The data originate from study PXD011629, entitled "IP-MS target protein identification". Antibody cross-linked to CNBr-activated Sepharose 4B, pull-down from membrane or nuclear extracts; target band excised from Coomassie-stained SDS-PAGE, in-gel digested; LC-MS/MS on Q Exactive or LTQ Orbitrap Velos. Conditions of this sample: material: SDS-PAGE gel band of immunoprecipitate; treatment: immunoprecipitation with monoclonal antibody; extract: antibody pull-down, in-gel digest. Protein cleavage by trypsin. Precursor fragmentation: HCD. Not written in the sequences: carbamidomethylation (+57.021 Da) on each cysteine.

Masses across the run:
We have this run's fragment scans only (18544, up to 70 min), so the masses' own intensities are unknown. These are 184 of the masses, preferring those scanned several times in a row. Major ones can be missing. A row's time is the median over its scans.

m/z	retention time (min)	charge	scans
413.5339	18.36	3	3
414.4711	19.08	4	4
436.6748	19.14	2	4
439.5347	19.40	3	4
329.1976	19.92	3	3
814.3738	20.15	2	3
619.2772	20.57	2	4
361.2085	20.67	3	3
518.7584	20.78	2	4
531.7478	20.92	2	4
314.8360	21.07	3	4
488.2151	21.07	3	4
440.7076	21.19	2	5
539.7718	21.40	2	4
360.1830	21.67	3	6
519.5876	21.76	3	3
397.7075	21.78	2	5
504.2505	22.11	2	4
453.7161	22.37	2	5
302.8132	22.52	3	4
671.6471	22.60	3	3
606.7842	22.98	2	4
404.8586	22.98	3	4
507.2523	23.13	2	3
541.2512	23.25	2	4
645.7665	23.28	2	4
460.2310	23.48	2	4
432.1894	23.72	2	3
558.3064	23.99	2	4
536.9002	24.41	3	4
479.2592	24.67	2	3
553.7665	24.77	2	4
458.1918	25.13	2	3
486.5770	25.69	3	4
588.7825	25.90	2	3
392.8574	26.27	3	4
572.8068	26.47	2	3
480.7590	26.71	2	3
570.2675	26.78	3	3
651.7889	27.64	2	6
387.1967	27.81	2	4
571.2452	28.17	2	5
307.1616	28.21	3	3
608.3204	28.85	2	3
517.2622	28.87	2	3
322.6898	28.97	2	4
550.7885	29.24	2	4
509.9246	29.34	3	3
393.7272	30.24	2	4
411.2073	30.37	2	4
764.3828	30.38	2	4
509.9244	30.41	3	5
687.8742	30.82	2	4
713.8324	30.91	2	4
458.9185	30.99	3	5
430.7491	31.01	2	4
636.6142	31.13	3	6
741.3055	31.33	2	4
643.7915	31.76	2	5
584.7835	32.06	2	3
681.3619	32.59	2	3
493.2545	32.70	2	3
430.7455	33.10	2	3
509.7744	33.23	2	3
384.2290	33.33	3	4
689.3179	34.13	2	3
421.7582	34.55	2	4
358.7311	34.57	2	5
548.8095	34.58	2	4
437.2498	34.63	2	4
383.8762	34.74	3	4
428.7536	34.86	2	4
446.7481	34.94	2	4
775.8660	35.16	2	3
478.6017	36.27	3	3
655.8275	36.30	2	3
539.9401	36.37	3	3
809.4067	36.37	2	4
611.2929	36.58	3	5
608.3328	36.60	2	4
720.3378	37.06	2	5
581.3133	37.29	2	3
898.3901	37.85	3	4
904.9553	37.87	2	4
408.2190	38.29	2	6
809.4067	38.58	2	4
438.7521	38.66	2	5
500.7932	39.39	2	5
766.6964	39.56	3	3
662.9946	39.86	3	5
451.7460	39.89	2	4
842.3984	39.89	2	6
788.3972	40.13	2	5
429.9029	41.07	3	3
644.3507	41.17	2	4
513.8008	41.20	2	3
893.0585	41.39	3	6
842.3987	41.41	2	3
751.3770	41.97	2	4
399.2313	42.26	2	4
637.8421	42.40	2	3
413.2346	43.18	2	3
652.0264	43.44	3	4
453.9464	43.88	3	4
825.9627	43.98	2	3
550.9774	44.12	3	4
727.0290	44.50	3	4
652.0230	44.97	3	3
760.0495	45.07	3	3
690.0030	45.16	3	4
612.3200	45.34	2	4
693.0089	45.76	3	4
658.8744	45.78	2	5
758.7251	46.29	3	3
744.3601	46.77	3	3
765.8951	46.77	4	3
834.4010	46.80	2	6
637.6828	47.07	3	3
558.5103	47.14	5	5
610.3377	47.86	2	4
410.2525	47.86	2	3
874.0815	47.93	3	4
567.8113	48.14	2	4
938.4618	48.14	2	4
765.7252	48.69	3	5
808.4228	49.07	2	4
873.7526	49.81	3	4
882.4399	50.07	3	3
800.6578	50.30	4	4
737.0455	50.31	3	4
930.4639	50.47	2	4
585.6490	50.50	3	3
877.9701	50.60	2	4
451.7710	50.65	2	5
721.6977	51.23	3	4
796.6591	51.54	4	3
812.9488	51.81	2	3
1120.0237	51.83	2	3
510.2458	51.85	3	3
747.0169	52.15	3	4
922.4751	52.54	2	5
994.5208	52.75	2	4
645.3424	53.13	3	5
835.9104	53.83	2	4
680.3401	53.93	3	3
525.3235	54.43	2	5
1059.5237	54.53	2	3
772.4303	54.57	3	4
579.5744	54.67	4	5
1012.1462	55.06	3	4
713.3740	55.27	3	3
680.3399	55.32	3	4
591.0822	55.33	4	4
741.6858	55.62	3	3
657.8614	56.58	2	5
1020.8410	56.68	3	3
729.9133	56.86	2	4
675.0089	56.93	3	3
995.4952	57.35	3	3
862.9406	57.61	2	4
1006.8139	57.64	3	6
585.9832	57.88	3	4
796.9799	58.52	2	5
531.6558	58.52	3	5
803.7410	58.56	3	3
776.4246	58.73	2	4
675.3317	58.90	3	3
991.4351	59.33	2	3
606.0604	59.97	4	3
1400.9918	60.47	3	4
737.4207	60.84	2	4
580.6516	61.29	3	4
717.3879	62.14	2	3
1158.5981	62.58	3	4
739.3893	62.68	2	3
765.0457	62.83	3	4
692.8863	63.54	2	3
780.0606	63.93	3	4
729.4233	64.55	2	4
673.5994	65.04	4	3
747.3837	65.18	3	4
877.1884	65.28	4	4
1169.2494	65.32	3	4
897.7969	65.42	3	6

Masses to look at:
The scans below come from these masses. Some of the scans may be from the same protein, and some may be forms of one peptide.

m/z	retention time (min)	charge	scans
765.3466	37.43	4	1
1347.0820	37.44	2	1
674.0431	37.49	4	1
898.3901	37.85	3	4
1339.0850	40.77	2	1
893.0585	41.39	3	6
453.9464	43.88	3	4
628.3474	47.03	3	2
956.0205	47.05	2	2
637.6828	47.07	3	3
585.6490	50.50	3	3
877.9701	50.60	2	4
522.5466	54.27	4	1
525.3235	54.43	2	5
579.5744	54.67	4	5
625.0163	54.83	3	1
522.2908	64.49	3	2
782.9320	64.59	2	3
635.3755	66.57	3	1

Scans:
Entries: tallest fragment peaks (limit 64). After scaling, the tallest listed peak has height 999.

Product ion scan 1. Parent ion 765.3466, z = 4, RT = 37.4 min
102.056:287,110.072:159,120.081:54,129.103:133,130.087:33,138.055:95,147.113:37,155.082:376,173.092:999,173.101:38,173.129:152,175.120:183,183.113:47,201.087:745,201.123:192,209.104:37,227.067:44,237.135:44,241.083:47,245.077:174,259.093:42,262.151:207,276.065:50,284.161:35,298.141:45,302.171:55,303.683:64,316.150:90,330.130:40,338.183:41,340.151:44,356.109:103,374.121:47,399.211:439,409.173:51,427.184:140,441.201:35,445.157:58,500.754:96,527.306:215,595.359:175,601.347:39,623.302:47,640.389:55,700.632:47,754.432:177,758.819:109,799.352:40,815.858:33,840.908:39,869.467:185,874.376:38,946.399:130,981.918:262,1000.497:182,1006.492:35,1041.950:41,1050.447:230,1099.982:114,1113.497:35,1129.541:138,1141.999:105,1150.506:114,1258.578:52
Annotated peaks: 175.12 (y1 +R), 262.15 (y2 +S), 399.21 (y3 +H), 527.31 (y4 +K), 640.39 (y5 +L), 754.43 (y6 +N), 869.47 (y7 +D), 1000.50 (y8 +M), 500.75 (y8++), 1129.54 (y9 +E), 1258.58 (y10 +E), 815.86 (y13++ +ENE), 946.40 (y15++ +TC), 981.92 (y16++ +A), 1050.45 (y17++ +H), 700.63 (y17+++), 1099.98 (y18++ +V), 1150.51 (y19++ +T), 201.09 (b2 +AE), 330.13 (b3 +E), 445.16 (b4 +D), 1142.00 (y19-NH3++), 173.09 (a2), 173.13 (internal LS-CO), 183.11 (internal LS-H2O), 201.12 (internal LS), 209.10 (internal HA), 227.07 (internal ED-H2O), 237.14 (internal VH), 241.08 (internal EE-H2O), 245.08 (internal ED), 259.09 (internal EE), 284.16 (internal SIT-H2O), 298.14 (internal DLS-H2O), 302.17 (internal SIT), 316.15 (internal DLS), 338.18 (internal TVH), 356.11 (internal EED-H2O), 374.12 (internal EED), 102.06 (imm E), 110.07 (imm H)
Putative peptide: AEEDLSITVHATCENEEEMDNLKHSR via the M+1 peak - firm, 99%
Source protein: Integrin alpha-4 (ITGA4, P13612, Homo sapiens)

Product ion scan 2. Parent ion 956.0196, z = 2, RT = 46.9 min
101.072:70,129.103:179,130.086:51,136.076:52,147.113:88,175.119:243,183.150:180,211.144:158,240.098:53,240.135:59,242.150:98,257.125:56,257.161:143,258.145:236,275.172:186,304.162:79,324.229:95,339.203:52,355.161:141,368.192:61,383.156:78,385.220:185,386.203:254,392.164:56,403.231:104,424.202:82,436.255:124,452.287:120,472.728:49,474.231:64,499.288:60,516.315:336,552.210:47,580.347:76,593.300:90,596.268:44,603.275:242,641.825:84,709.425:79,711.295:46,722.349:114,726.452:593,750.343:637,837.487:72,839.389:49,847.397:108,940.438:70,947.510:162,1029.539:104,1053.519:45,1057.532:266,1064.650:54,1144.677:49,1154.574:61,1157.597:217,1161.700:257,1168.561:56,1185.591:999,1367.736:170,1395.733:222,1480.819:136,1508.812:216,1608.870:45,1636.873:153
Annotated peaks: 147.11 (y1 +K), 275.17 (y2 +Q), 403.23 (y3 +Q), 516.32 (y4 +L), 726.45 (y6 +PI), 1064.65 (y9 +PLQ), 1161.70 (y10 +P), 474.23 (b4), 603.28 (b5 +E), 750.34 (b6 +F), 847.40 (b7 +P), 472.73 (b8++ +P), 1057.53 (b9 +L), 1185.59 (b10 +Q), 593.30 (b10++), 641.83 (b11++ +P), 1395.73 (b12 +I), 1508.81 (b13 +L), 1636.87 (b14 +Q), 129.10 (y1-H2O), 130.09 (y1-NH3), 257.16 (y2-H2O), 258.15 (y2-NH3), 385.22 (y3-H2O), 386.20 (y3-NH3), 499.29 (y4-NH3), 709.43 (y6-NH3), 837.49 (y7-NH3), 1144.68 (y10-NH3), 1168.56 (b10-NH3), 722.35 (a6), 1029.54 (a9), 1157.60 (a10), 1367.74 (a12), 1480.82 (a13), 1608.87 (a14), 947.51 (parent-NH3++), 183.15 (internal PL-CO), 211.14 (internal PL), 242.15 (internal LQ), 257.13 (internal QQ), 324.23 (internal PIL), 339.20 (internal PLQ), 436.26 (internal PPLQ), 452.29 (internal LQPI), 580.35 (internal PILQQ), 101.07 (imm Q)
Putative peptide: RSTEEFPPLQPILQQK - firm, 99%
Source protein: Integrin alpha-4 (ITGA4, P13612, Homo sapiens)

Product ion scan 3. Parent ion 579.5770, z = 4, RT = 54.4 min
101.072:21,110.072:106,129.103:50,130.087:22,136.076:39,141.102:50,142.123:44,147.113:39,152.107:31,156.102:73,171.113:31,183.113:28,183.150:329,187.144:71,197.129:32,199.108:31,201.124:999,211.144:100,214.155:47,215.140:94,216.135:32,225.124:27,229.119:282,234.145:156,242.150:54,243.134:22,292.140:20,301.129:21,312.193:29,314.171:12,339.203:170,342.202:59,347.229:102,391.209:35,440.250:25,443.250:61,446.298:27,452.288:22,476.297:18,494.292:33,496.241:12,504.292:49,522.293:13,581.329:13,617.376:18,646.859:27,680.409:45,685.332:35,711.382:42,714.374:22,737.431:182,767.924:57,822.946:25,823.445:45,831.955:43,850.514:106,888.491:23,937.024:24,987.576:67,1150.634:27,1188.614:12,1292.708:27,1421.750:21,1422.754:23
Annotated peaks: 147.11 (y1 +K), 234.15 (y2 +S), 347.23 (y3 +I), 446.30 (y4 +V), 680.41 (y6 +PH), 737.43 (y7 +G), 850.51 (y8 +L), 987.58 (y9 +H), 494.29 (y9++), 1150.63 (y10 +Y), 1292.71 (y12 +AA), 646.86 (y12++), 1421.75 (y13 +E), 711.38 (y13++), 767.92 (y14++ +I), 831.96 (y15++ +Q), 888.49 (y16++ +I), 937.02 (y17++ +P), 229.12 (b2 +DI), 342.20 (b3 +L), 443.25 (b4 +T), 129.10 (y1-H2O), 130.09 (y1-NH3), 216.14 (y2-H2O), 215.14 (y4-NH3++), 822.95 (y15-H2O++), 823.45 (y15-NH3++), 522.29 (b5-H2O), 201.12 (a2), 171.11 (internal LG), 183.15 (internal PI-CO), 199.11 (internal TP), 211.14 (internal PI), 214.16 (internal IQ-CO), 225.12 (internal IE-H2O), 242.15 (internal IQ), 243.13 (internal IE), 292.14 (internal GPH), 301.13 (internal YH), 312.19 (internal LTP), 314.17 (internal IEA), 339.20 (internal PIQ), 391.21 (internal GPHV), 440.25 (internal TPIQ), 452.29 (internal PIQI), 581.33 (internal PIQIE), 101.07 (imm Q), 110.07 (imm H), 136.08 (imm Y), 1422.75 (y13 isotope)
Putative peptide: DILTPIQIEAAYHLGPHVISK - firm, 99%
Source protein: Integrin alpha-4 (ITGA4, P13612, Homo sapiens)

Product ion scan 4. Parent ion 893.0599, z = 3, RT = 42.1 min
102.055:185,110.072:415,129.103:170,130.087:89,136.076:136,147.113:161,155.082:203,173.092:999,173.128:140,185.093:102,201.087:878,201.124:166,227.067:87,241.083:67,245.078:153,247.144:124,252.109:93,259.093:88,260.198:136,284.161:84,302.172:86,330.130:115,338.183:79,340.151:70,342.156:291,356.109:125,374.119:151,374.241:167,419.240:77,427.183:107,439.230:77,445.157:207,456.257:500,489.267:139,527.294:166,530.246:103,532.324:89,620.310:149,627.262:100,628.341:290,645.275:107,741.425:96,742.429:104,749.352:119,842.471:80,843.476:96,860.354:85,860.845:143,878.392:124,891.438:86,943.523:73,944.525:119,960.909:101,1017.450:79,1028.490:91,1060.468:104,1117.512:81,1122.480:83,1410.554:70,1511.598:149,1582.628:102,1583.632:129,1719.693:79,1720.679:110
Annotated peaks: 147.11 (y1 +K), 260.20 (y2 +L), 374.24 (y3 +N), 489.27 (y4 +D), 620.31 (y5 +M), 749.35 (y6 +E), 878.39 (y7 +E), 1410.55 (y11), 1511.60 (y12 +T), 1582.63 (y13 +A), 1719.69 (y14 +H), 860.35 (y14++), 1060.47 (y18++), 201.09 (b2 +AE), 330.13 (b3 +E), 445.16 (b4 +D), 645.28 (b6 +LS), 129.10 (y1-H2O), 130.09 (y1-NH3), 627.26 (b6-H2O), 173.09 (a2), 173.13 (internal LS-CO), 201.12 (internal LS), 227.07 (internal ED-H2O), 241.08 (internal EE-H2O), 245.08 (internal ED), 259.09 (internal EE), 284.16 (internal SIT-H2O), 302.17 (internal SIT), 338.18 (internal TVH), 356.11 (internal EED-H2O), 374.12 (internal EED), 102.06 (imm E), 110.07 (imm H), 1583.63 (y13 isotope)
Putative peptide: AEEDLSITVHATCENEEEMDNLK - firm, 99%
Source protein: Integrin alpha-4 (ITGA4, P13612, Homo sapiens)

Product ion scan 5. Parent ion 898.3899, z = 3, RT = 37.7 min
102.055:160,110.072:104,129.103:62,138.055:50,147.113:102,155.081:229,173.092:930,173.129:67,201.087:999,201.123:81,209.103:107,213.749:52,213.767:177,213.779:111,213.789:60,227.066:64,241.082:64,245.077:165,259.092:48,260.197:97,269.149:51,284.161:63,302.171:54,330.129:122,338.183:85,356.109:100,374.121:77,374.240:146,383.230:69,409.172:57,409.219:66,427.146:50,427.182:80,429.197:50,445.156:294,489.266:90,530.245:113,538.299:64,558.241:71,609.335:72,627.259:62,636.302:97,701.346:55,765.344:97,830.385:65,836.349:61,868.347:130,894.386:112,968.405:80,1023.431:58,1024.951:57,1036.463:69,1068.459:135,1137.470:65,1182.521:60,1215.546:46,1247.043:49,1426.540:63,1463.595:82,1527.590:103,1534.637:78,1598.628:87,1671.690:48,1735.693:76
Compared with scan 4, the neutral mass is about 15.99 Da heavier. The peaks in common include that scan's b2, b3, b4, y1, y2, y3 and y4. Moved by the same mass: scan 4's y5 to 636.30, y6 to 765.34, y7 to 894.39, y11 to 1426.54, y12 to 1527.59.
Annotated peaks: 147.11 (y1 +K), 260.20 (y2 +L), 374.24 (y3 +N), 489.27 (y4 +D), 636.30 (y5 +M(+15.99)), 765.34 (y6 +E), 894.39 (y7 +E), 1023.43 (y8 +E), 1137.47 (y9 +N), 1426.54 (y11 +CE), 1527.59 (y12 +T), 1598.63 (y13 +A), 1735.69 (y14 +H), 868.35 (y14++), 968.41 (y16++ +TV), 1024.95 (y17++ +I), 1068.46 (y18++ +S), 1182.52 (y20++ +DL), 1247.04 (y21++ +E), 201.09 (b2 +AE), 330.13 (b3 +E), 445.16 (b4 +D), 558.24 (b5 +L), 129.10 (y1-H2O), 701.35 (y6-CH4SO), 830.39 (y7-CH4SO), 1463.60 (y12-CH4SO), 1534.64 (y13-CH4SO), 1671.69 (y14-CH4SO), 836.35 (y14-CH4SO++), 1036.46 (y18-CH4SO++), 427.15 (b4-H2O), 627.26 (b6-H2O), 173.09 (a2), 530.25 (a5), 173.13 (internal LS-CO), 201.12 (internal LS), 209.10 (internal HA), 227.07 (internal ED-H2O), 241.08 (internal EE-H2O), 245.08 (internal ED), 259.09 (internal EE), 284.16 (internal SIT-H2O), 302.17 (internal SIT), 338.18 (internal TVH), 356.11 (internal EED-H2O), 374.12 (internal EED), 409.22 (internal TVHA), 102.06 (imm E), 110.07 (imm H)
Putative peptide: AEEDLSITVHATCENEEEM(+15.99)DNLK - firm, 99%
Source protein: Integrin alpha-4 (ITGA4, P13612, Homo sapiens)

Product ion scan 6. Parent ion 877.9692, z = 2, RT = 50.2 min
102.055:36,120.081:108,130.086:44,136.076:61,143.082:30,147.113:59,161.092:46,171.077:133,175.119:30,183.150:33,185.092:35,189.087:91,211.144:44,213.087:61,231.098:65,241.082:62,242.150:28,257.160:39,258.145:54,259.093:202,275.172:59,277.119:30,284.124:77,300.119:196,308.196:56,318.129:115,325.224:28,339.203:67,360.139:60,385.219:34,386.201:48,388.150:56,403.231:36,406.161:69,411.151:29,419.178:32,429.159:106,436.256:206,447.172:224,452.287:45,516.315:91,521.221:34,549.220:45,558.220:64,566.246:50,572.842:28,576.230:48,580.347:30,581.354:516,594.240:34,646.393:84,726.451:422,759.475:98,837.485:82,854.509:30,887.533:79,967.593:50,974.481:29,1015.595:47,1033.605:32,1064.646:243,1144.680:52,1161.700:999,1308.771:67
Against scan 2, this peptide measures about 156.10 Da lighter. Recurring here: scan 2's y1, y2, y3, y4, y6, y9 and y10. Shifted by that mass: scan 2's b4 to 318.13 (b3 here), b5 to 447.17 (b4 here), b6 to 594.24 (b5 here).
Annotated peaks: 147.11 (y1 +K), 275.17 (y2 +Q), 403.23 (y3 +Q), 516.32 (y4 +L), 726.45 (y6 +PI), 854.51 (y7 +Q), 967.59 (y8 +L), 1064.65 (y9 +P), 1161.70 (y10 +P), 581.35 (y10++), 1308.77 (y11 +F), 189.09 (b2 +ST), 318.13 (b3 +E), 447.17 (b4 +E), 594.24 (b5 +F), 130.09 (y1-NH3), 257.16 (y2-H2O), 258.15 (y2-NH3), 385.22 (y3-H2O), 386.20 (y3-NH3), 837.49 (y7-NH3), 1144.68 (y10-NH3), 572.84 (y10-NH3++), 171.08 (b2-H2O), 300.12 (b3-H2O), 429.16 (b4-H2O), 576.23 (b5-H2O), 161.09 (a2), 419.18 (a4), 566.25 (a5), 183.15 (internal PL-CO), 211.14 (internal PL), 213.09 (internal TE-H2O), 231.10 (internal TE), 241.08 (internal EE-H2O), 242.15 (internal LQ), 259.09 (internal EE), 277.12 (internal EF), 308.20 (internal PPL), 339.20 (internal PLQ), 360.14 (internal TEE), 388.15 (internal EEF-H2O), 406.16 (internal EEF), 436.26 (internal PPLQ), 452.29 (internal LQPI), 580.35 (internal PILQQ), 646.39 (internal PPLQPI), 102.06 (imm E), 120.08 (imm F)
Putative peptide: STEEFPPLQPILQQK - firm, 99%
Source protein: Integrin alpha-4 (ITGA4, P13612, Homo sapiens)

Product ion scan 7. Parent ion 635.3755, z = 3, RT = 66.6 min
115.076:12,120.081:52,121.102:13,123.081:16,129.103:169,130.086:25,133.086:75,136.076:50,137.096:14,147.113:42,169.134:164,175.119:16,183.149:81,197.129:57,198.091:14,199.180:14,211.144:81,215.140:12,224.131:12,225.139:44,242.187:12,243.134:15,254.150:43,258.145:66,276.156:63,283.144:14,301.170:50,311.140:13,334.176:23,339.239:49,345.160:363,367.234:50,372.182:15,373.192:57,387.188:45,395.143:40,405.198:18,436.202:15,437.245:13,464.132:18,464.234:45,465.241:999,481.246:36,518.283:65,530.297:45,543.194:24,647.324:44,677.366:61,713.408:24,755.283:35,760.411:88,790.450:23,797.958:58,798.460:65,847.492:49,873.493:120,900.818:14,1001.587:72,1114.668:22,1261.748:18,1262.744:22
Annotated peaks: 147.11 (y1 +K), 276.16 (y2 +E), 405.20 (y3 +E), 518.28 (y4 +L), 647.32 (y5 +E), 760.41 (y6 +L), 873.49 (y7 +I), 437.25 (y7++), 1001.59 (y8 +K), 1114.67 (y9 +I), 1261.75 (y10 +F), 797.96 (y13++ +GLY), 847.49 (y14++ +V), 211.14 (b2 +LP), 367.23 (b4 +VG), 790.45 (b7 +LYF), 129.10 (y1-H2O), 130.09 (y1-NH3), 258.15 (y2-H2O), 387.19 (y3-H2O), 183.15 (a2), 339.24 (a4), 254.15 (internal PVG), 334.18 (internal GLY), 481.25 (internal GLYF), 530.30 (internal PVGLY), 677.37 (internal PVGLYF), 120.08 (imm F), 136.08 (imm Y), 798.46 (y13++ isotope), 1262.74 (y10 isotope)
Putative peptide: LPVGLYFIKILELEEK - firm, 99%
Source protein: Integrin alpha-4 (ITGA4, P13612, Homo sapiens)

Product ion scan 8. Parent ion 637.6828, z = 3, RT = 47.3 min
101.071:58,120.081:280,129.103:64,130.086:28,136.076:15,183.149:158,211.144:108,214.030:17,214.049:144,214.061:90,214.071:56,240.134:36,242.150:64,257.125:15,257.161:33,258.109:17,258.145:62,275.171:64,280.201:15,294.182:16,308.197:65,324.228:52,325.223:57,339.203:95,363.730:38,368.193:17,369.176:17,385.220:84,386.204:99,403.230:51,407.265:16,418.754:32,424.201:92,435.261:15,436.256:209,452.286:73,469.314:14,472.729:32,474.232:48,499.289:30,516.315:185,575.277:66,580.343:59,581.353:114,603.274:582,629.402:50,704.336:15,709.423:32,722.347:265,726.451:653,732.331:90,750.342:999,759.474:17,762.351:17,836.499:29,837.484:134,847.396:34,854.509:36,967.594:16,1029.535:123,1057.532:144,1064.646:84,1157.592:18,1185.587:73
The same neutral mass as scan 2, in a different charge state and at about the same time. Shared peaks include that scan's b8++, b9, b10, y2, y3, y4, y6 and y9.
Annotated peaks: 275.17 (y2 +QK), 403.23 (y3 +Q), 516.32 (y4 +L), 629.40 (y5 +I), 726.45 (y6 +P), 363.73 (y6++), 854.51 (y7 +Q), 967.59 (y8 +L), 1064.65 (y9 +P), 581.35 (y10++ +P), 474.23 (b4), 603.27 (b5 +E), 750.34 (b6 +F), 847.40 (b7 +P), 424.20 (b7++), 472.73 (b8++ +P), 1057.53 (b9 +L), 1185.59 (b10 +Q), 129.10 (y1-H2O), 130.09 (y1-NH3), 257.16 (y2-H2O), 258.15 (y2-NH3), 385.22 (y3-H2O), 386.20 (y3-NH3), 499.29 (y4-NH3), 709.42 (y6-NH3), 837.48 (y7-NH3), 732.33 (b6-H2O), 575.28 (a5), 722.35 (a6), 1029.54 (a9), 1157.59 (a10), 183.15 (internal PL-CO), 211.14 (internal PL), 242.15 (internal LQ), 257.13 (internal QQ), 308.20 (internal PPL), 324.23 (internal PIL), 339.20 (internal PLQ), 436.26 (internal PPLQ), 452.29 (internal LQPI), 580.34 (internal PILQQ), 101.07 (imm Q), 120.08 (imm F)
Putative peptide: RSTEEFPPLQPILQQK - firm, 99%
Source protein: Integrin alpha-4 (ITGA4, P13612, Homo sapiens)

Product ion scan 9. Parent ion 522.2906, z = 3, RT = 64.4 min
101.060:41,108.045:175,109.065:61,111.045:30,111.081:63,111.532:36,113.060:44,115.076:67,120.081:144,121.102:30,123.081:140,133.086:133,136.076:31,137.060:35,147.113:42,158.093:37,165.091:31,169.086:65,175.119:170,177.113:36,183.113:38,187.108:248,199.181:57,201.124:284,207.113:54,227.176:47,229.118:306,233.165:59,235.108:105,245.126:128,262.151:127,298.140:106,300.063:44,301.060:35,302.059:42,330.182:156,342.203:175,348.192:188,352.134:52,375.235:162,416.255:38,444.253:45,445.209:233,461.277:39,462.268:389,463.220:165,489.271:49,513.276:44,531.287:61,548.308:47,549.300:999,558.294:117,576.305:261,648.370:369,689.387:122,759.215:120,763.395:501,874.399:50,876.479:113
Annotated peaks: 175.12 (y1 +R), 262.15 (y2 +S), 375.24 (y3 +L), 462.27 (y4 +S), 549.30 (y5 +S), 648.37 (y6 +V), 763.40 (y7 +D), 876.48 (y8 +L), 229.12 (b2 +ID), 342.20 (b3 +I), 576.31 (b5 +SF), 689.39 (b6 +L), 158.09 (y1-NH3), 245.13 (y2-NH3), 444.25 (y4-H2O), 531.29 (y5-H2O), 558.29 (b5-H2O), 201.12 (a2), 548.31 (a5), 187.11 (internal VS), 199.18 (internal LL-CO), 207.11 (internal SF-CO), 227.18 (internal LL), 235.11 (internal SF), 330.18 (internal ISF-H2O), 348.19 (internal ISF), 461.28 (internal ISFL), 463.22 (internal DISF), 489.27 (internal FLLD), 120.08 (imm F)
Putative peptide: IDISFLLDVSSLSR - firm, 99%
Source protein: Integrin alpha-4 (ITGA4, P13612, Homo sapiens)

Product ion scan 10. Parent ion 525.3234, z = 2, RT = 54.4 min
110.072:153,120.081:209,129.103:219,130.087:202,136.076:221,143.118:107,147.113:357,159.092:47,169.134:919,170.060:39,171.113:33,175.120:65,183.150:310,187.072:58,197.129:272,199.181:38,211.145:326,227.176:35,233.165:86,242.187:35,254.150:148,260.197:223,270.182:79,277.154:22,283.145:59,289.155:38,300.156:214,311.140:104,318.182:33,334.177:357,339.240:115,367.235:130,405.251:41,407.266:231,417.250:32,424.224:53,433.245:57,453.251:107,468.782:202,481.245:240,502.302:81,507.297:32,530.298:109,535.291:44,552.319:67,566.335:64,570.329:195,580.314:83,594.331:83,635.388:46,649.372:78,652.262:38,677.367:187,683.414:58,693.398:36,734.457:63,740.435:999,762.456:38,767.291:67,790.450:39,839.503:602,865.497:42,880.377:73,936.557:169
Against scan 7, this peptide measures about 854.47 Da lighter. The peaks in common include scan 7's b2, b4, b7 and y1. Moved by the same mass: that scan's y9 to 260.20 (y2 here), y10 to 407.27 (y3 here).
Annotated peaks: 147.11 (y1 +K), 260.20 (y2 +I), 407.27 (y3 +F), 570.33 (y4 +Y), 683.41 (y5 +L), 740.44 (y6 +G), 839.50 (y7 +V), 936.56 (y8 +P), 468.78 (y8++), 211.15 (b2 +LP), 367.24 (b4 +VG), 790.45 (b7 +LYF), 129.10 (y1-H2O), 130.09 (y1-NH3), 242.19 (y2-H2O), 552.32 (y4-H2O), 277.15 (y4-NH3++), 183.15 (a2), 339.24 (a4), 762.46 (a7), 143.12 (internal GL-CO), 169.13 (internal PV-CO), 171.11 (internal GL), 197.13 (internal PV), 254.15 (internal PVG), 270.18 (internal VGL), 283.15 (internal YF-CO), 311.14 (internal YF), 334.18 (internal GLY), 424.22 (internal LYF), 433.25 (internal VGLY), 481.25 (internal GLYF), 530.30 (internal PVGLY), 677.37 (internal PVGLYF), 120.08 (imm F), 136.08 (imm Y)
Putative peptide: LPVGLYFIK - firm, 99%
Source protein: Integrin alpha-4 (ITGA4, P13612, Homo sapiens)

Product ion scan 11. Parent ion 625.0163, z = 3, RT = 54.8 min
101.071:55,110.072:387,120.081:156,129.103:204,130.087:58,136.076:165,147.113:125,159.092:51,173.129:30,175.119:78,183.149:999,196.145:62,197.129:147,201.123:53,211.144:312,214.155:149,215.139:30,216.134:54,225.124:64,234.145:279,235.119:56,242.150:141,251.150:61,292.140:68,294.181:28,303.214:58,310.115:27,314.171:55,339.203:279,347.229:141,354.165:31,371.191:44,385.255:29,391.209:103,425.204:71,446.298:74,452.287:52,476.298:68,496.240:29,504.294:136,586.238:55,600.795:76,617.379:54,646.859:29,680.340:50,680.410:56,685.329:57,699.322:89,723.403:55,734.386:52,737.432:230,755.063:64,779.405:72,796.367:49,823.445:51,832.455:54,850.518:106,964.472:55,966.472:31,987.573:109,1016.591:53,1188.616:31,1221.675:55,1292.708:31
Relative to scan 3, this peptide measures about 442.25 Da lighter. Shared peaks include that scan's y3, y4, y6, y7, y8, y9, y12 and y12++.
Annotated peaks: 147.11 (y1 +K), 234.15 (y2 +S), 347.23 (y3 +I), 446.30 (y4 +V), 680.41 (y6 +PH), 737.43 (y7 +G), 850.52 (y8 +L), 987.57 (y9 +H), 1221.68 (y11 +AY), 1292.71 (y12 +A), 646.86 (y12++), 211.14 (b2 +PI), 339.20 (b3 +Q), 452.29 (b4 +I), 723.40 (b7 +EAA), 129.10 (y1-H2O), 130.09 (y1-NH3), 216.13 (y2-H2O), 215.14 (y4-NH3++), 823.45 (y15-NH3++), 183.15 (a2), 173.13 (internal IS-CO), 201.12 (internal IS), 214.16 (internal IQ-CO), 235.12 (internal PH), 242.15 (internal IQ), 251.15 (internal HL), 292.14 (internal GPH), 314.17 (internal IEA), 371.19 (internal QIE), 391.21 (internal GPHV), 101.07 (imm Q), 110.07 (imm H), 136.08 (imm Y)
Putative peptide: PIQIEAAYHLGPHVISK - firm, 99%
Source protein: Integrin alpha-4 (ITGA4, P13612, Homo sapiens)

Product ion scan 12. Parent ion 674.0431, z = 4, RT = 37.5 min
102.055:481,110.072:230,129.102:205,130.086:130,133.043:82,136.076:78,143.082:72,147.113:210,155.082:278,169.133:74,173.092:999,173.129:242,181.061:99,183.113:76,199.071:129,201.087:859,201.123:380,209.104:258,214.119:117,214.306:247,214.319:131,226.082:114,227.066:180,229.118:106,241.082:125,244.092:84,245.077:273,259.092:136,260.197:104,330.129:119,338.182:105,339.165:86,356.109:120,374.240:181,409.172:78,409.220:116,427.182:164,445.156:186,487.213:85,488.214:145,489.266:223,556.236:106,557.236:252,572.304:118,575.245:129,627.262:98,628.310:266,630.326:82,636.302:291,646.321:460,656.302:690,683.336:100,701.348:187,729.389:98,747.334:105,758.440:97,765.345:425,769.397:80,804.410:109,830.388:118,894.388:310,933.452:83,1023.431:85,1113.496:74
Same neutral mass as scan 5, in a different charge state and at about the same time. The peaks in common include that scan's y1, y2, y3, y4, y5, y6, y7 and y8.
Annotated peaks: 147.11 (y1 +K), 260.20 (y2 +L), 374.24 (y3 +N), 489.27 (y4 +D), 636.30 (y5 +M(+15.99)), 765.35 (y6 +E), 894.39 (y7 +E), 1023.43 (y8 +E), 201.09 (b2 +AE), 330.13 (b3 +E), 445.16 (b4 +D), 129.10 (y1-H2O), 130.09 (y1-NH3), 572.30 (y5-CH4SO), 701.35 (y6-CH4SO), 747.33 (y6-H2O), 830.39 (y7-CH4SO), 627.26 (b6-H2O), 173.09 (a2), 338.18 (internal TVH), 409.22 (internal TVHA), 102.06 (imm E), 110.07 (imm H), 133.04 (imm C(cam))
Putative peptide: AEEDLSITVHATCENEEEM(+15.99)DNLK - firm, 99%
Source protein: Integrin alpha-4 (ITGA4, P13612, Homo sapiens)

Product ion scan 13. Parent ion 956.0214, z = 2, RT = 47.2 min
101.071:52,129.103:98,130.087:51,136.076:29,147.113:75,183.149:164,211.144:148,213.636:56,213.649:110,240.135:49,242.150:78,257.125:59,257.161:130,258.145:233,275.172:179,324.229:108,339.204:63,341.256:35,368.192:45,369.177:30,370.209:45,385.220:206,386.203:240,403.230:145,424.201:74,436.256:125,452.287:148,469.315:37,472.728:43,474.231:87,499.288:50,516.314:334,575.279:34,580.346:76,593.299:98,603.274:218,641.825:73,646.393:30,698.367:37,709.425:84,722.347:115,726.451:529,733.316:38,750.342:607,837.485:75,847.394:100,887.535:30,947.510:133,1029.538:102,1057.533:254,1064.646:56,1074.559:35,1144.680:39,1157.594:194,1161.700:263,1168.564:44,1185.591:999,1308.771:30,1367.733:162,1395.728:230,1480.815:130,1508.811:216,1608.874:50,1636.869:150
The same neutral mass as scan 8, in a different charge state and at about the same time. Shared peaks include scan 8's b8++, b9, b10, y2, y3, y4, y6 and y9.
Annotated peaks: 147.11 (y1 +K), 275.17 (y2 +Q), 403.23 (y3 +Q), 516.31 (y4 +L), 726.45 (y6 +PI), 1064.65 (y9 +PLQ), 1161.70 (y10 +P), 1308.77 (y11 +F), 474.23 (b4), 603.27 (b5 +E), 750.34 (b6 +F), 847.39 (b7 +P), 472.73 (b8++ +P), 1057.53 (b9 +L), 1185.59 (b10 +Q), 593.30 (b10++), 641.83 (b11++ +P), 1395.73 (b12 +I), 698.37 (b12++), 1508.81 (b13 +L), 1636.87 (b14 +Q), 129.10 (y1-H2O), 130.09 (y1-NH3), 257.16 (y2-H2O), 258.15 (y2-NH3), 385.22 (y3-H2O), 386.20 (y3-NH3), 499.29 (y4-NH3), 709.43 (y6-NH3), 837.49 (y7-NH3), 1144.68 (y10-NH3), 733.32 (b6-NH3), 1168.56 (b10-NH3), 575.28 (a5), 722.35 (a6), 1029.54 (a9), 1157.59 (a10), 1367.73 (a12), 1480.82 (a13), 1608.87 (a14), 947.51 (parent-NH3++), 183.15 (internal PL-CO), 211.14 (internal PL), 242.15 (internal LQ), 257.13 (internal QQ), 324.23 (internal PIL), 339.20 (internal PLQ), 370.21 (internal LQQ), 436.26 (internal PPLQ), 452.29 (internal LQPI), 580.35 (internal PILQQ), 646.39 (internal PPLQPI), 101.07 (imm Q)
Putative peptide: RSTEEFPPLQPILQQK - firm, 99%
Source protein: Integrin alpha-4 (ITGA4, P13612, Homo sapiens)

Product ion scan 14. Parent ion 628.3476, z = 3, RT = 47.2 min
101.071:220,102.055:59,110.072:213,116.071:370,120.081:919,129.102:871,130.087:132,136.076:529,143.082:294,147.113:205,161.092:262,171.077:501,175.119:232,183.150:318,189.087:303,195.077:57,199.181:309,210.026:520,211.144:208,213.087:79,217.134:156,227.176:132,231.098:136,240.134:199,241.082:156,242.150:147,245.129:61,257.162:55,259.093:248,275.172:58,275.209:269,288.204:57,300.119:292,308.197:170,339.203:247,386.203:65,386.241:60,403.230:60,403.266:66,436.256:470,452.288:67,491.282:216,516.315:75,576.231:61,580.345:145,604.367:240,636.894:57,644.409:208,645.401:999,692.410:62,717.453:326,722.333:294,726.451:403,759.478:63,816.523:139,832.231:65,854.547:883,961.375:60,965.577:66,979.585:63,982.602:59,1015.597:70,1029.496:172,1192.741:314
Relative to scan 6, the neutral mass is about 128.10 Da heavier. Recurring here: scan 6's b2 and y1. Moved by the same mass: scan 6's y2 to 403.27 (y3 here), y4 to 644.41 (y5 here), y6 to 854.55 (y7 here), y7 to 982.60 (y8 here), y9 to 1192.74 (y10 here).
Annotated peaks: 147.11 (y1 +K), 275.21 (y2 +K), 403.27 (y3 +Q), 644.41 (y5 +LQ), 854.55 (y7 +PI), 982.60 (y8 +Q), 1192.74 (y10 +PL), 645.40 (y11++ +P), 189.09 (b2 +ST), 1029.50 (b9), 129.10 (y1-H2O), 130.09 (y1-NH3), 386.24 (y3-NH3), 965.58 (y8-NH3), 636.89 (y11-NH3++), 171.08 (b2-H2O), 300.12 (b3-H2O), 576.23 (b5-H2O), 161.09 (a2), 308.20 (internal PPL), 339.20 (internal PLQ), 436.26 (internal PPLQ), 452.29 (internal LQPI), 580.35 (internal PILQQ), 101.07 (imm Q), 102.06 (imm E), 120.08 (imm F)
Putative peptide: STEEFPPLQPILQQKK - firm, 99%
Source protein: Integrin alpha-4 (ITGA4, P13612, Homo sapiens)

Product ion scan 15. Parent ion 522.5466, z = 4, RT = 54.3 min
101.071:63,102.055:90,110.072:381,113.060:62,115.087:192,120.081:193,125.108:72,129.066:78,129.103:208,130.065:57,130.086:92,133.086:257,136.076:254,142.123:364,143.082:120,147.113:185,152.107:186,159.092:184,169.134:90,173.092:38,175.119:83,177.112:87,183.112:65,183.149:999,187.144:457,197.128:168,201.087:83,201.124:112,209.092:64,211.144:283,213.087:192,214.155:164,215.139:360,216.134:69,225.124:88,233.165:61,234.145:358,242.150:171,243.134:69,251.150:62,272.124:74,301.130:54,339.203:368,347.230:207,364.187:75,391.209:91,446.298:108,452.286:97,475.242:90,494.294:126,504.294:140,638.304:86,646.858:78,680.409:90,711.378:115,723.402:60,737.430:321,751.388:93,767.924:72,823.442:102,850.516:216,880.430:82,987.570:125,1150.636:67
Compared with scan 11, the neutral mass is about 214.13 Da heavier. The peaks in common include that scan's y2, y3, y4, y6, y7, y8, y9 and y12++.
Annotated peaks: 147.11 (y1 +K), 234.15 (y2 +S), 347.23 (y3 +I), 446.30 (y4 +V), 680.41 (y6 +PH), 737.43 (y7 +G), 850.52 (y8 +L), 987.57 (y9 +H), 494.29 (y9++), 1150.64 (y10 +Y), 646.86 (y12++ +AA), 711.38 (y13++ +E), 767.92 (y14++ +I), 215.14 (b2 +LT), 129.10 (y1-H2O), 130.09 (y1-NH3), 216.13 (y2-H2O), 823.44 (y15-NH3++), 197.13 (b2-H2O), 187.14 (a2), 272.12 (internal EAA), 339.20 (internal PIQ), 391.21 (internal GPHV), 452.29 (internal PIQI), 101.07 (imm Q), 102.06 (imm E), 110.07 (imm H), 136.08 (imm Y)
Putative peptide: LTPIQIEAAYHLGPHVISK - firm, 99%
Source protein: Integrin alpha-4 (ITGA4, P13612, Homo sapiens)

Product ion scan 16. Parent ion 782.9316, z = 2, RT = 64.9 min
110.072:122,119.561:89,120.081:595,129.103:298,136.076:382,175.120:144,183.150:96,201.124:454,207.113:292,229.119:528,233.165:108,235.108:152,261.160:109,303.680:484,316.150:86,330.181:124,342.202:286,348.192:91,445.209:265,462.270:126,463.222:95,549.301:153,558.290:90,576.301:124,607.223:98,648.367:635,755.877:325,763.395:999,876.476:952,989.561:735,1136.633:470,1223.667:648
The same neutral mass as scan 9, in a different charge state. The peaks in common include scan 9's b3, b5, y1, y4, y5, y6, y7 and y8.
Annotated peaks: 175.12 (y1 +R), 462.27 (y4 +SLS), 549.30 (y5 +S), 648.37 (y6 +V), 763.40 (y7 +D), 876.48 (y8 +L), 989.56 (y9 +L), 1136.63 (y10 +F), 1223.67 (y11 +S), 229.12 (b2 +ID), 342.20 (b3 +I), 576.30 (b5 +SF), 558.29 (b5-H2O), 201.12 (a2), 207.11 (internal SF-CO), 233.17 (internal FL-CO), 235.11 (internal SF), 261.16 (internal FL), 316.15 (internal DIS), 330.18 (internal ISF-H2O), 348.19 (internal ISF), 463.22 (internal DISF), 120.08 (imm F)
Putative peptide: IDISFLLDVSSLSR - firm, 99%
Source protein: Integrin alpha-4 (ITGA4, P13612, Homo sapiens)

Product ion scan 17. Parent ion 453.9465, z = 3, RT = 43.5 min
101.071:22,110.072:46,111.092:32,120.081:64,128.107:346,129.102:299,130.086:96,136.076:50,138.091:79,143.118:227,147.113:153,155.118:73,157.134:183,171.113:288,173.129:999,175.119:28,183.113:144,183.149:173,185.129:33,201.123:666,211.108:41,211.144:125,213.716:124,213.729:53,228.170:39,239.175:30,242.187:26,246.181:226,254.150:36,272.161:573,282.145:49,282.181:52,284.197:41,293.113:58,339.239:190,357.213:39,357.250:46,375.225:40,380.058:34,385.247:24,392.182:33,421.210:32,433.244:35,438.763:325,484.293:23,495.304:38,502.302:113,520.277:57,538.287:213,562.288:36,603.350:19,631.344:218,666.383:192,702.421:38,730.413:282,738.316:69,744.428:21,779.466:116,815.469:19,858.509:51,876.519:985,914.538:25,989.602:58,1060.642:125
Annotated peaks: 147.11 (y1 +K), 246.18 (y2 +V), 375.23 (y3 +E), 538.29 (y4 +Y), 666.38 (y5 +K), 779.47 (y6 +L), 876.52 (y7 +P), 438.76 (y7++), 989.60 (y8 +I), 495.30 (y8++), 1060.64 (y9 +A), 201.12 (b2 +VT), 129.10 (y1-H2O), 130.09 (y1-NH3), 228.17 (y2-H2O), 357.21 (y3-H2O), 520.28 (y4-H2O), 858.51 (y7-H2O), 183.11 (b2-H2O), 282.18 (b3-H2O), 173.13 (a2), 143.12 (internal VA-CO), 157.13 (internal AI-CO), 171.11 (internal VA), 183.15 (internal IP-CO), 185.13 (internal AI), 211.14 (internal IP), 242.19 (internal LK), 254.15 (internal TVA-H2O), 272.16 (internal TVA), 284.20 (internal VAI), 293.11 (internal YE), 339.24 (internal PLK), 385.25 (internal TVAI), 392.18 (internal YEV), 421.21 (internal KYE), 502.30 (internal PLKY), 631.34 (internal PLKYE), 730.41 (internal PLKYEV), 136.08 (imm Y)
Putative peptide: VTVAIPLKYEVK - firm, 99%
Source protein: Integrin alpha-4 (ITGA4, P13612, Homo sapiens)

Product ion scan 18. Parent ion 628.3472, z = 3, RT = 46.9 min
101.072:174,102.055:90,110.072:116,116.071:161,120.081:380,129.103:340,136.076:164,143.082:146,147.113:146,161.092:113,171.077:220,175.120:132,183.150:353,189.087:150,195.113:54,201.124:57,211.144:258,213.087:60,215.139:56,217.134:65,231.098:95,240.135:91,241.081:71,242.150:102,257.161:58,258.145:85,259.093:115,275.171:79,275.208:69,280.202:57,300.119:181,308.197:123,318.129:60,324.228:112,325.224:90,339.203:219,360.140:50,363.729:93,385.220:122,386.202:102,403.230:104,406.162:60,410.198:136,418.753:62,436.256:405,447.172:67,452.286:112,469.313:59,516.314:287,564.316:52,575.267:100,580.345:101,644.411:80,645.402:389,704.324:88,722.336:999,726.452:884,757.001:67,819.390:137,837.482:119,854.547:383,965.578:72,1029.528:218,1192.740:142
Same precursor as scan 14 and at about the same time. The peaks in common include that scan's b2, y1, y2, y5, y7, y10 and y11++.
Annotated peaks: 147.11 (y1 +K), 275.21 (y2 +K), 644.41 (y5 +LQQ), 854.55 (y7 +PI), 1192.74 (y10 +PLQ), 645.40 (y11++ +P), 189.09 (b2 +ST), 318.13 (b3 +E), 447.17 (b4 +E), 129.10 (y1-H2O), 965.58 (y8-NH3), 171.08 (b2-H2O), 300.12 (b3-H2O), 161.09 (a2), 308.20 (internal PPL), 324.23 (internal PIL), 339.20 (internal PLQ), 360.14 (internal TEE), 385.22 (internal QQK), 406.16 (internal EEF), 436.26 (internal PPLQ), 452.29 (internal LQPI), 580.35 (internal PILQQ), 101.07 (imm Q), 102.06 (imm E), 120.08 (imm F)
Putative peptide: STEEFPPLQPILQQKK - firm, 99%
Source protein: Integrin alpha-4 (ITGA4, P13612, Homo sapiens)

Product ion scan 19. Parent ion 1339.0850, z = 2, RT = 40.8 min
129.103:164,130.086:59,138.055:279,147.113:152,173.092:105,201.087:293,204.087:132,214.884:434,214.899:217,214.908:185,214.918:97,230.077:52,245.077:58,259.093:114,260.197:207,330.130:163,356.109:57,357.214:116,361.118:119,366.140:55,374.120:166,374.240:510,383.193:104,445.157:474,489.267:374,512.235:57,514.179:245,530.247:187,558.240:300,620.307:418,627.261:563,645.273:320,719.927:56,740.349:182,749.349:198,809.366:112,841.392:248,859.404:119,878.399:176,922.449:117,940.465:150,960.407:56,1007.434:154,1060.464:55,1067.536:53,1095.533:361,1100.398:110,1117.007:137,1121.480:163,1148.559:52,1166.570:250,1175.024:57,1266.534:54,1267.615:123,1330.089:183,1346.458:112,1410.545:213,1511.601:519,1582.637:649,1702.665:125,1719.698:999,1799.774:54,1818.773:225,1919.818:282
Same neutral mass as scan 4, in a different charge state. Shared peaks include that scan's y5, y6, y7, y11, y12, y13, y14 and y18++.
Annotated peaks: 147.11 (y1 +K), 260.20 (y2 +L), 374.24 (y3 +N), 489.27 (y4 +D), 620.31 (y5 +M), 749.35 (y6 +E), 878.40 (y7 +E), 1007.43 (y8 +E), 1121.48 (y9 +N), 1410.55 (y11 +CE), 1511.60 (y12 +T), 1582.64 (y13 +A), 1719.70 (y14 +H), 1818.77 (y15 +V), 1919.82 (y16 +T), 960.41 (y16++), 1060.46 (y18++ +SI), 1117.01 (y19++ +L), 201.09 (b2 +AE), 330.13 (b3 +E), 445.16 (b4 +D), 558.24 (b5 +L), 645.27 (b6 +S), 859.40 (b8 +IT), 1095.53 (b10 +VH), 1166.57 (b11 +A), 1267.62 (b12 +T), 1799.77 (b16), 129.10 (y1-H2O), 130.09 (y1-NH3), 357.21 (y3-NH3), 1702.67 (y14-NH3), 627.26 (b6-H2O), 740.35 (b7-H2O), 841.39 (b8-H2O), 940.47 (b9-H2O), 1148.56 (b11-H2O), 173.09 (a2), 530.25 (a5), 1067.54 (a10), 1330.09 (parent-H2O++), 230.08 (internal DN), 245.08 (internal ED), 259.09 (internal EE), 356.11 (internal EED-H2O), 361.12 (internal MDN), 374.12 (internal EED)
Putative peptide: AEEDLSITVHATCENEEEMDNLK - firm, 99%
Source protein: Integrin alpha-4 (ITGA4, P13612, Homo sapiens)

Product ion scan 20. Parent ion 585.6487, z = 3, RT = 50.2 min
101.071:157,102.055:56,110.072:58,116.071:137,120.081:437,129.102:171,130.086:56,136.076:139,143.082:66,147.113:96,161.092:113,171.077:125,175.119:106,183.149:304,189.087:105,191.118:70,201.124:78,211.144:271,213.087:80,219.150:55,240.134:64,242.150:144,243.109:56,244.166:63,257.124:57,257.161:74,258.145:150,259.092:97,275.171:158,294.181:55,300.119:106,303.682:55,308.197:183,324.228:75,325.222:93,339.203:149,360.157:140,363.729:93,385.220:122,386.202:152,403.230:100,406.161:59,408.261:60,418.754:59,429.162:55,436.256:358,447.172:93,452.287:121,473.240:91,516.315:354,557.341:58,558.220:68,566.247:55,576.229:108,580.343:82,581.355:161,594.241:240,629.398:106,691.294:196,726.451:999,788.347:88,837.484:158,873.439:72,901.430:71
The same neutral mass as scan 6, at another charge and at about the same time. The peaks in common include scan 6's b4, b5, y1, y2, y3, y4, y6 and y10++.
Annotated peaks: 147.11 (y1 +K), 275.17 (y2 +Q), 403.23 (y3 +Q), 516.32 (y4 +L), 629.40 (y5 +I), 726.45 (y6 +P), 363.73 (y6++), 581.36 (y10++), 189.09 (b2 +ST), 447.17 (b4 +EE), 594.24 (b5 +F), 691.29 (b6 +P), 788.35 (b7 +P), 901.43 (b8 +L), 129.10 (y1-H2O), 130.09 (y1-NH3), 257.16 (y2-H2O), 258.15 (y2-NH3), 385.22 (y3-H2O), 386.20 (y3-NH3), 837.48 (y7-NH3), 171.08 (b2-H2O), 300.12 (b3-H2O), 429.16 (b4-H2O), 576.23 (b5-H2O), 161.09 (a2), 566.25 (a5), 873.44 (a8), 183.15 (internal PL-CO), 211.14 (internal PL), 242.15 (internal LQ), 257.12 (internal QQ), 259.09 (internal EE), 308.20 (internal PPL), 324.23 (internal PIL), 339.20 (internal PLQ), 406.16 (internal EEF), 436.26 (internal PPLQ), 452.29 (internal LQPI), 580.34 (internal PILQQ), 101.07 (imm Q), 102.06 (imm E), 120.08 (imm F)
Putative peptide: STEEFPPLQPILQQK - firm, 99%
Source protein: Integrin alpha-4 (ITGA4, P13612, Homo sapiens)

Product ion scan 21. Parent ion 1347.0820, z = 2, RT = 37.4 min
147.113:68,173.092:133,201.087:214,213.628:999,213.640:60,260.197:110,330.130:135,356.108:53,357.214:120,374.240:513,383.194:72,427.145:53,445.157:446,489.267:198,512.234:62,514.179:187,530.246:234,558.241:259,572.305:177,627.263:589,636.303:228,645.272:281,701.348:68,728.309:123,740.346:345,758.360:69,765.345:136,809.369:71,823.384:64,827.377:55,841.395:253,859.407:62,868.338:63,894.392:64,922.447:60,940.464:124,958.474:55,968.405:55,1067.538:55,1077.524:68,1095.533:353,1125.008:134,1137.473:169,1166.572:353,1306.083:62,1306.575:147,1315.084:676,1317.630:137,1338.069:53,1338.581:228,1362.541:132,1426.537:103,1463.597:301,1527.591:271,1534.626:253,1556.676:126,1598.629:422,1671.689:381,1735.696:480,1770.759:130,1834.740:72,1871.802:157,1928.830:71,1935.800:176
Same neutral mass as scan 5, at another charge and at about the same time. Shared peaks include scan 5's y7, y9, y11, y12, y13, y14, y14++ and y16++.
Annotated peaks: 147.11 (y1 +K), 260.20 (y2 +L), 374.24 (y3 +N), 489.27 (y4 +D), 636.30 (y5 +M(+15.99)), 765.35 (y6 +E), 894.39 (y7 +E), 1137.47 (y9 +NE), 1426.54 (y11 +CE), 1527.59 (y12 +T), 1598.63 (y13 +A), 1735.70 (y14 +H), 868.34 (y14++), 1834.74 (y15 +V), 1935.80 (y16 +T), 968.41 (y16++), 1125.01 (y19++ +LSI), 201.09 (b2 +AE), 330.13 (b3 +E), 445.16 (b4 +D), 558.24 (b5 +L), 645.27 (b6 +S), 758.36 (b7 +I), 859.41 (b8 +T), 958.47 (b9 +V), 1095.53 (b10 +H), 1166.57 (b11 +A), 1556.68 (b14 +TCE), 1928.83 (b17 +NEE), 357.21 (y3-NH3), 572.31 (y5-CH4SO), 701.35 (y6-CH4SO), 1362.54 (y11-CH4SO), 1463.60 (y12-CH4SO), 1534.63 (y13-CH4SO), 1671.69 (y14-CH4SO), 1770.76 (y15-CH4SO), 1871.80 (y16-CH4SO), 427.15 (b4-H2O), 627.26 (b6-H2O), 740.35 (b7-H2O), 841.40 (b8-H2O), 940.46 (b9-H2O), 1077.52 (b10-H2O), 173.09 (a2), 530.25 (a5), 1067.54 (a10), 1315.08 (parent-CH4SO++), 1338.07 (parent-H2O++), 1338.58 (parent-NH3++)
Putative peptide: AEEDLSITVHATCENEEEM(+15.99)DNLK - firm, 99%
Source protein: Integrin alpha-4 (ITGA4, P13612, Homo sapiens)

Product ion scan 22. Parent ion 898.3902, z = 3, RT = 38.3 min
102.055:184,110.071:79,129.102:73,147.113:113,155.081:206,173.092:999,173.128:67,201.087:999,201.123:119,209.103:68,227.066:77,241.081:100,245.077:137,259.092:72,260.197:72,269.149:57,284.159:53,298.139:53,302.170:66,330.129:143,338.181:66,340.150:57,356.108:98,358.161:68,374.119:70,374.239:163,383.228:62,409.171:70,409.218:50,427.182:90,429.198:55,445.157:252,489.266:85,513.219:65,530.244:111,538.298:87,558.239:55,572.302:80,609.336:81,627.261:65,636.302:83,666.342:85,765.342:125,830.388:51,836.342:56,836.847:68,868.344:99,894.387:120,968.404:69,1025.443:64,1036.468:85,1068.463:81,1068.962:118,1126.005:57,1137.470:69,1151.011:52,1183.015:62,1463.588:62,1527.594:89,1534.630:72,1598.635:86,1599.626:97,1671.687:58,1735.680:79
The same neutral mass as scan 21, at another charge. Shared peaks include that scan's y6, y7, y9, y12, y13, y14, y14++ and y16++.
Annotated peaks: 147.11 (y1 +K), 260.20 (y2 +L), 374.24 (y3 +N), 489.27 (y4 +D), 636.30 (y5 +M(+15.99)), 765.34 (y6 +E), 894.39 (y7 +E), 1137.47 (y9 +NE), 1527.59 (y12 +TCE), 1598.64 (y13 +A), 1735.68 (y14 +H), 868.34 (y14++), 968.40 (y16++ +TV), 1068.46 (y18++ +SI), 201.09 (b2 +AE), 330.13 (b3 +E), 445.16 (b4 +D), 558.24 (b5 +L), 129.10 (y1-H2O), 572.30 (y5-CH4SO), 830.39 (y7-CH4SO), 1463.59 (y12-CH4SO), 1534.63 (y13-CH4SO), 1671.69 (y14-CH4SO), 1036.47 (y18-CH4SO++), 627.26 (b6-H2O), 173.09 (a2), 530.24 (a5), 173.13 (internal LS-CO), 201.12 (internal LS), 209.10 (internal HA), 227.07 (internal ED-H2O), 241.08 (internal EE-H2O), 245.08 (internal ED), 259.09 (internal EE), 284.16 (internal SIT-H2O), 302.17 (internal SIT), 338.18 (internal TVH), 340.15 (internal EDL-H2O), 356.11 (internal EED-H2O), 358.16 (internal EDL), 374.12 (internal EED), 409.22 (internal TVHA), 102.06 (imm E), 110.07 (imm H), 1068.96 (y18++ isotope), 1599.63 (y13 isotope)
Putative peptide: AEEDLSITVHATCENEEEM(+15.99)DNLK - firm, 99%
Source protein: Integrin alpha-4 (ITGA4, P13612, Homo sapiens)

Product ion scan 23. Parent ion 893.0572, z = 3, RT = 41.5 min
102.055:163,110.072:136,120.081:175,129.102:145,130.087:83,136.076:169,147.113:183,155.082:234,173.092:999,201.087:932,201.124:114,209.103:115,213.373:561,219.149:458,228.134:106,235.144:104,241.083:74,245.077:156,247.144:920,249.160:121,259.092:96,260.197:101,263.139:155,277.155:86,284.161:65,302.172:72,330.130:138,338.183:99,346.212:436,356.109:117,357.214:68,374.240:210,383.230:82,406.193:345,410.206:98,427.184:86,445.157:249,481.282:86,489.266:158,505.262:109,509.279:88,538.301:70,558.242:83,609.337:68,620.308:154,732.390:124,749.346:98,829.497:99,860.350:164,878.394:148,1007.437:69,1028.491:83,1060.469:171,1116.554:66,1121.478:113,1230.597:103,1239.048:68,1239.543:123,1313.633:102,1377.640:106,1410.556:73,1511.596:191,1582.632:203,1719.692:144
Same neutral mass as scan 19, at another charge. The peaks in common include scan 19's y7, y8, y9, y11, y12, y13, y14 and y18++.
Annotated peaks: 147.11 (y1 +K), 260.20 (y2 +L), 374.24 (y3 +N), 489.27 (y4 +D), 620.31 (y5 +M), 749.35 (y6 +E), 878.39 (y7 +E), 1007.44 (y8 +E), 1121.48 (y9 +N), 1410.56 (y11 +CE), 1511.60 (y12 +T), 1582.63 (y13 +A), 1719.69 (y14 +H), 860.35 (y14++), 1060.47 (y18++), 1239.05 (y21++ +EDL), 201.09 (b2 +AE), 330.13 (b3 +E), 445.16 (b4 +D), 558.24 (b5 +L), 129.10 (y1-H2O), 130.09 (y1-NH3), 357.21 (y3-NH3), 173.09 (a2), 201.12 (internal LS), 209.10 (internal HA), 228.13 (internal NL), 241.08 (internal EE-H2O), 245.08 (internal ED), 259.09 (internal EE), 284.16 (internal SIT-H2O), 302.17 (internal SIT), 338.18 (internal TVH), 102.06 (imm E), 110.07 (imm H), 1239.54 (y21++ isotope)
Putative peptide: AEEDLSITVHATCENEEEMDNLK - firm, 99%
Source protein: Integrin alpha-4 (ITGA4, P13612, Homo sapiens)

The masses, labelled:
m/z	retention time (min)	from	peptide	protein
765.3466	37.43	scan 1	AEEDLSITVHATCENEEEMDNLKHSR via the M+1 peak	ITGA4
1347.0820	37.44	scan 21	AEEDLSITVHATCENEEEM(+15.99)DNLK	ITGA4
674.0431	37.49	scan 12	AEEDLSITVHATCENEEEM(+15.99)DNLK	ITGA4
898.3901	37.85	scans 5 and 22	AEEDLSITVHATCENEEEM(+15.99)DNLK	ITGA4
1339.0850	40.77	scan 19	AEEDLSITVHATCENEEEMDNLK	ITGA4
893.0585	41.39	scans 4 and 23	AEEDLSITVHATCENEEEMDNLK	ITGA4
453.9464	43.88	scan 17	VTVAIPLKYEVK	ITGA4
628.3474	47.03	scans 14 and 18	STEEFPPLQPILQQKK	ITGA4
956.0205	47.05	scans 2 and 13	RSTEEFPPLQPILQQK	ITGA4
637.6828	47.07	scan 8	RSTEEFPPLQPILQQK	ITGA4
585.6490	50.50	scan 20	STEEFPPLQPILQQK	ITGA4
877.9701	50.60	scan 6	STEEFPPLQPILQQK	ITGA4
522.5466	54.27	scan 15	LTPIQIEAAYHLGPHVISK	ITGA4
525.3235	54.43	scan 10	LPVGLYFIK	ITGA4
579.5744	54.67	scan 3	DILTPIQIEAAYHLGPHVISK	ITGA4
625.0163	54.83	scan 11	PIQIEAAYHLGPHVISK	ITGA4
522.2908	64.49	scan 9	IDISFLLDVSSLSR	ITGA4
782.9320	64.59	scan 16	IDISFLLDVSSLSR	ITGA4
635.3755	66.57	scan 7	LPVGLYFIKILELEEK	ITGA4

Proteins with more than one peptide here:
- Scans 1, 2, 3, 4, 5, 6, 7, 8, 9, 10, 11, 12, 13, 14, 15, 16, 17, 18, 19, 20, 21, 22 and 23: 12 peptides of Integrin alpha-4 (ITGA4, P13612, Homo sapiens). These scans cover residues 570-607, 679-694 and 724-775 of its 1032 residues.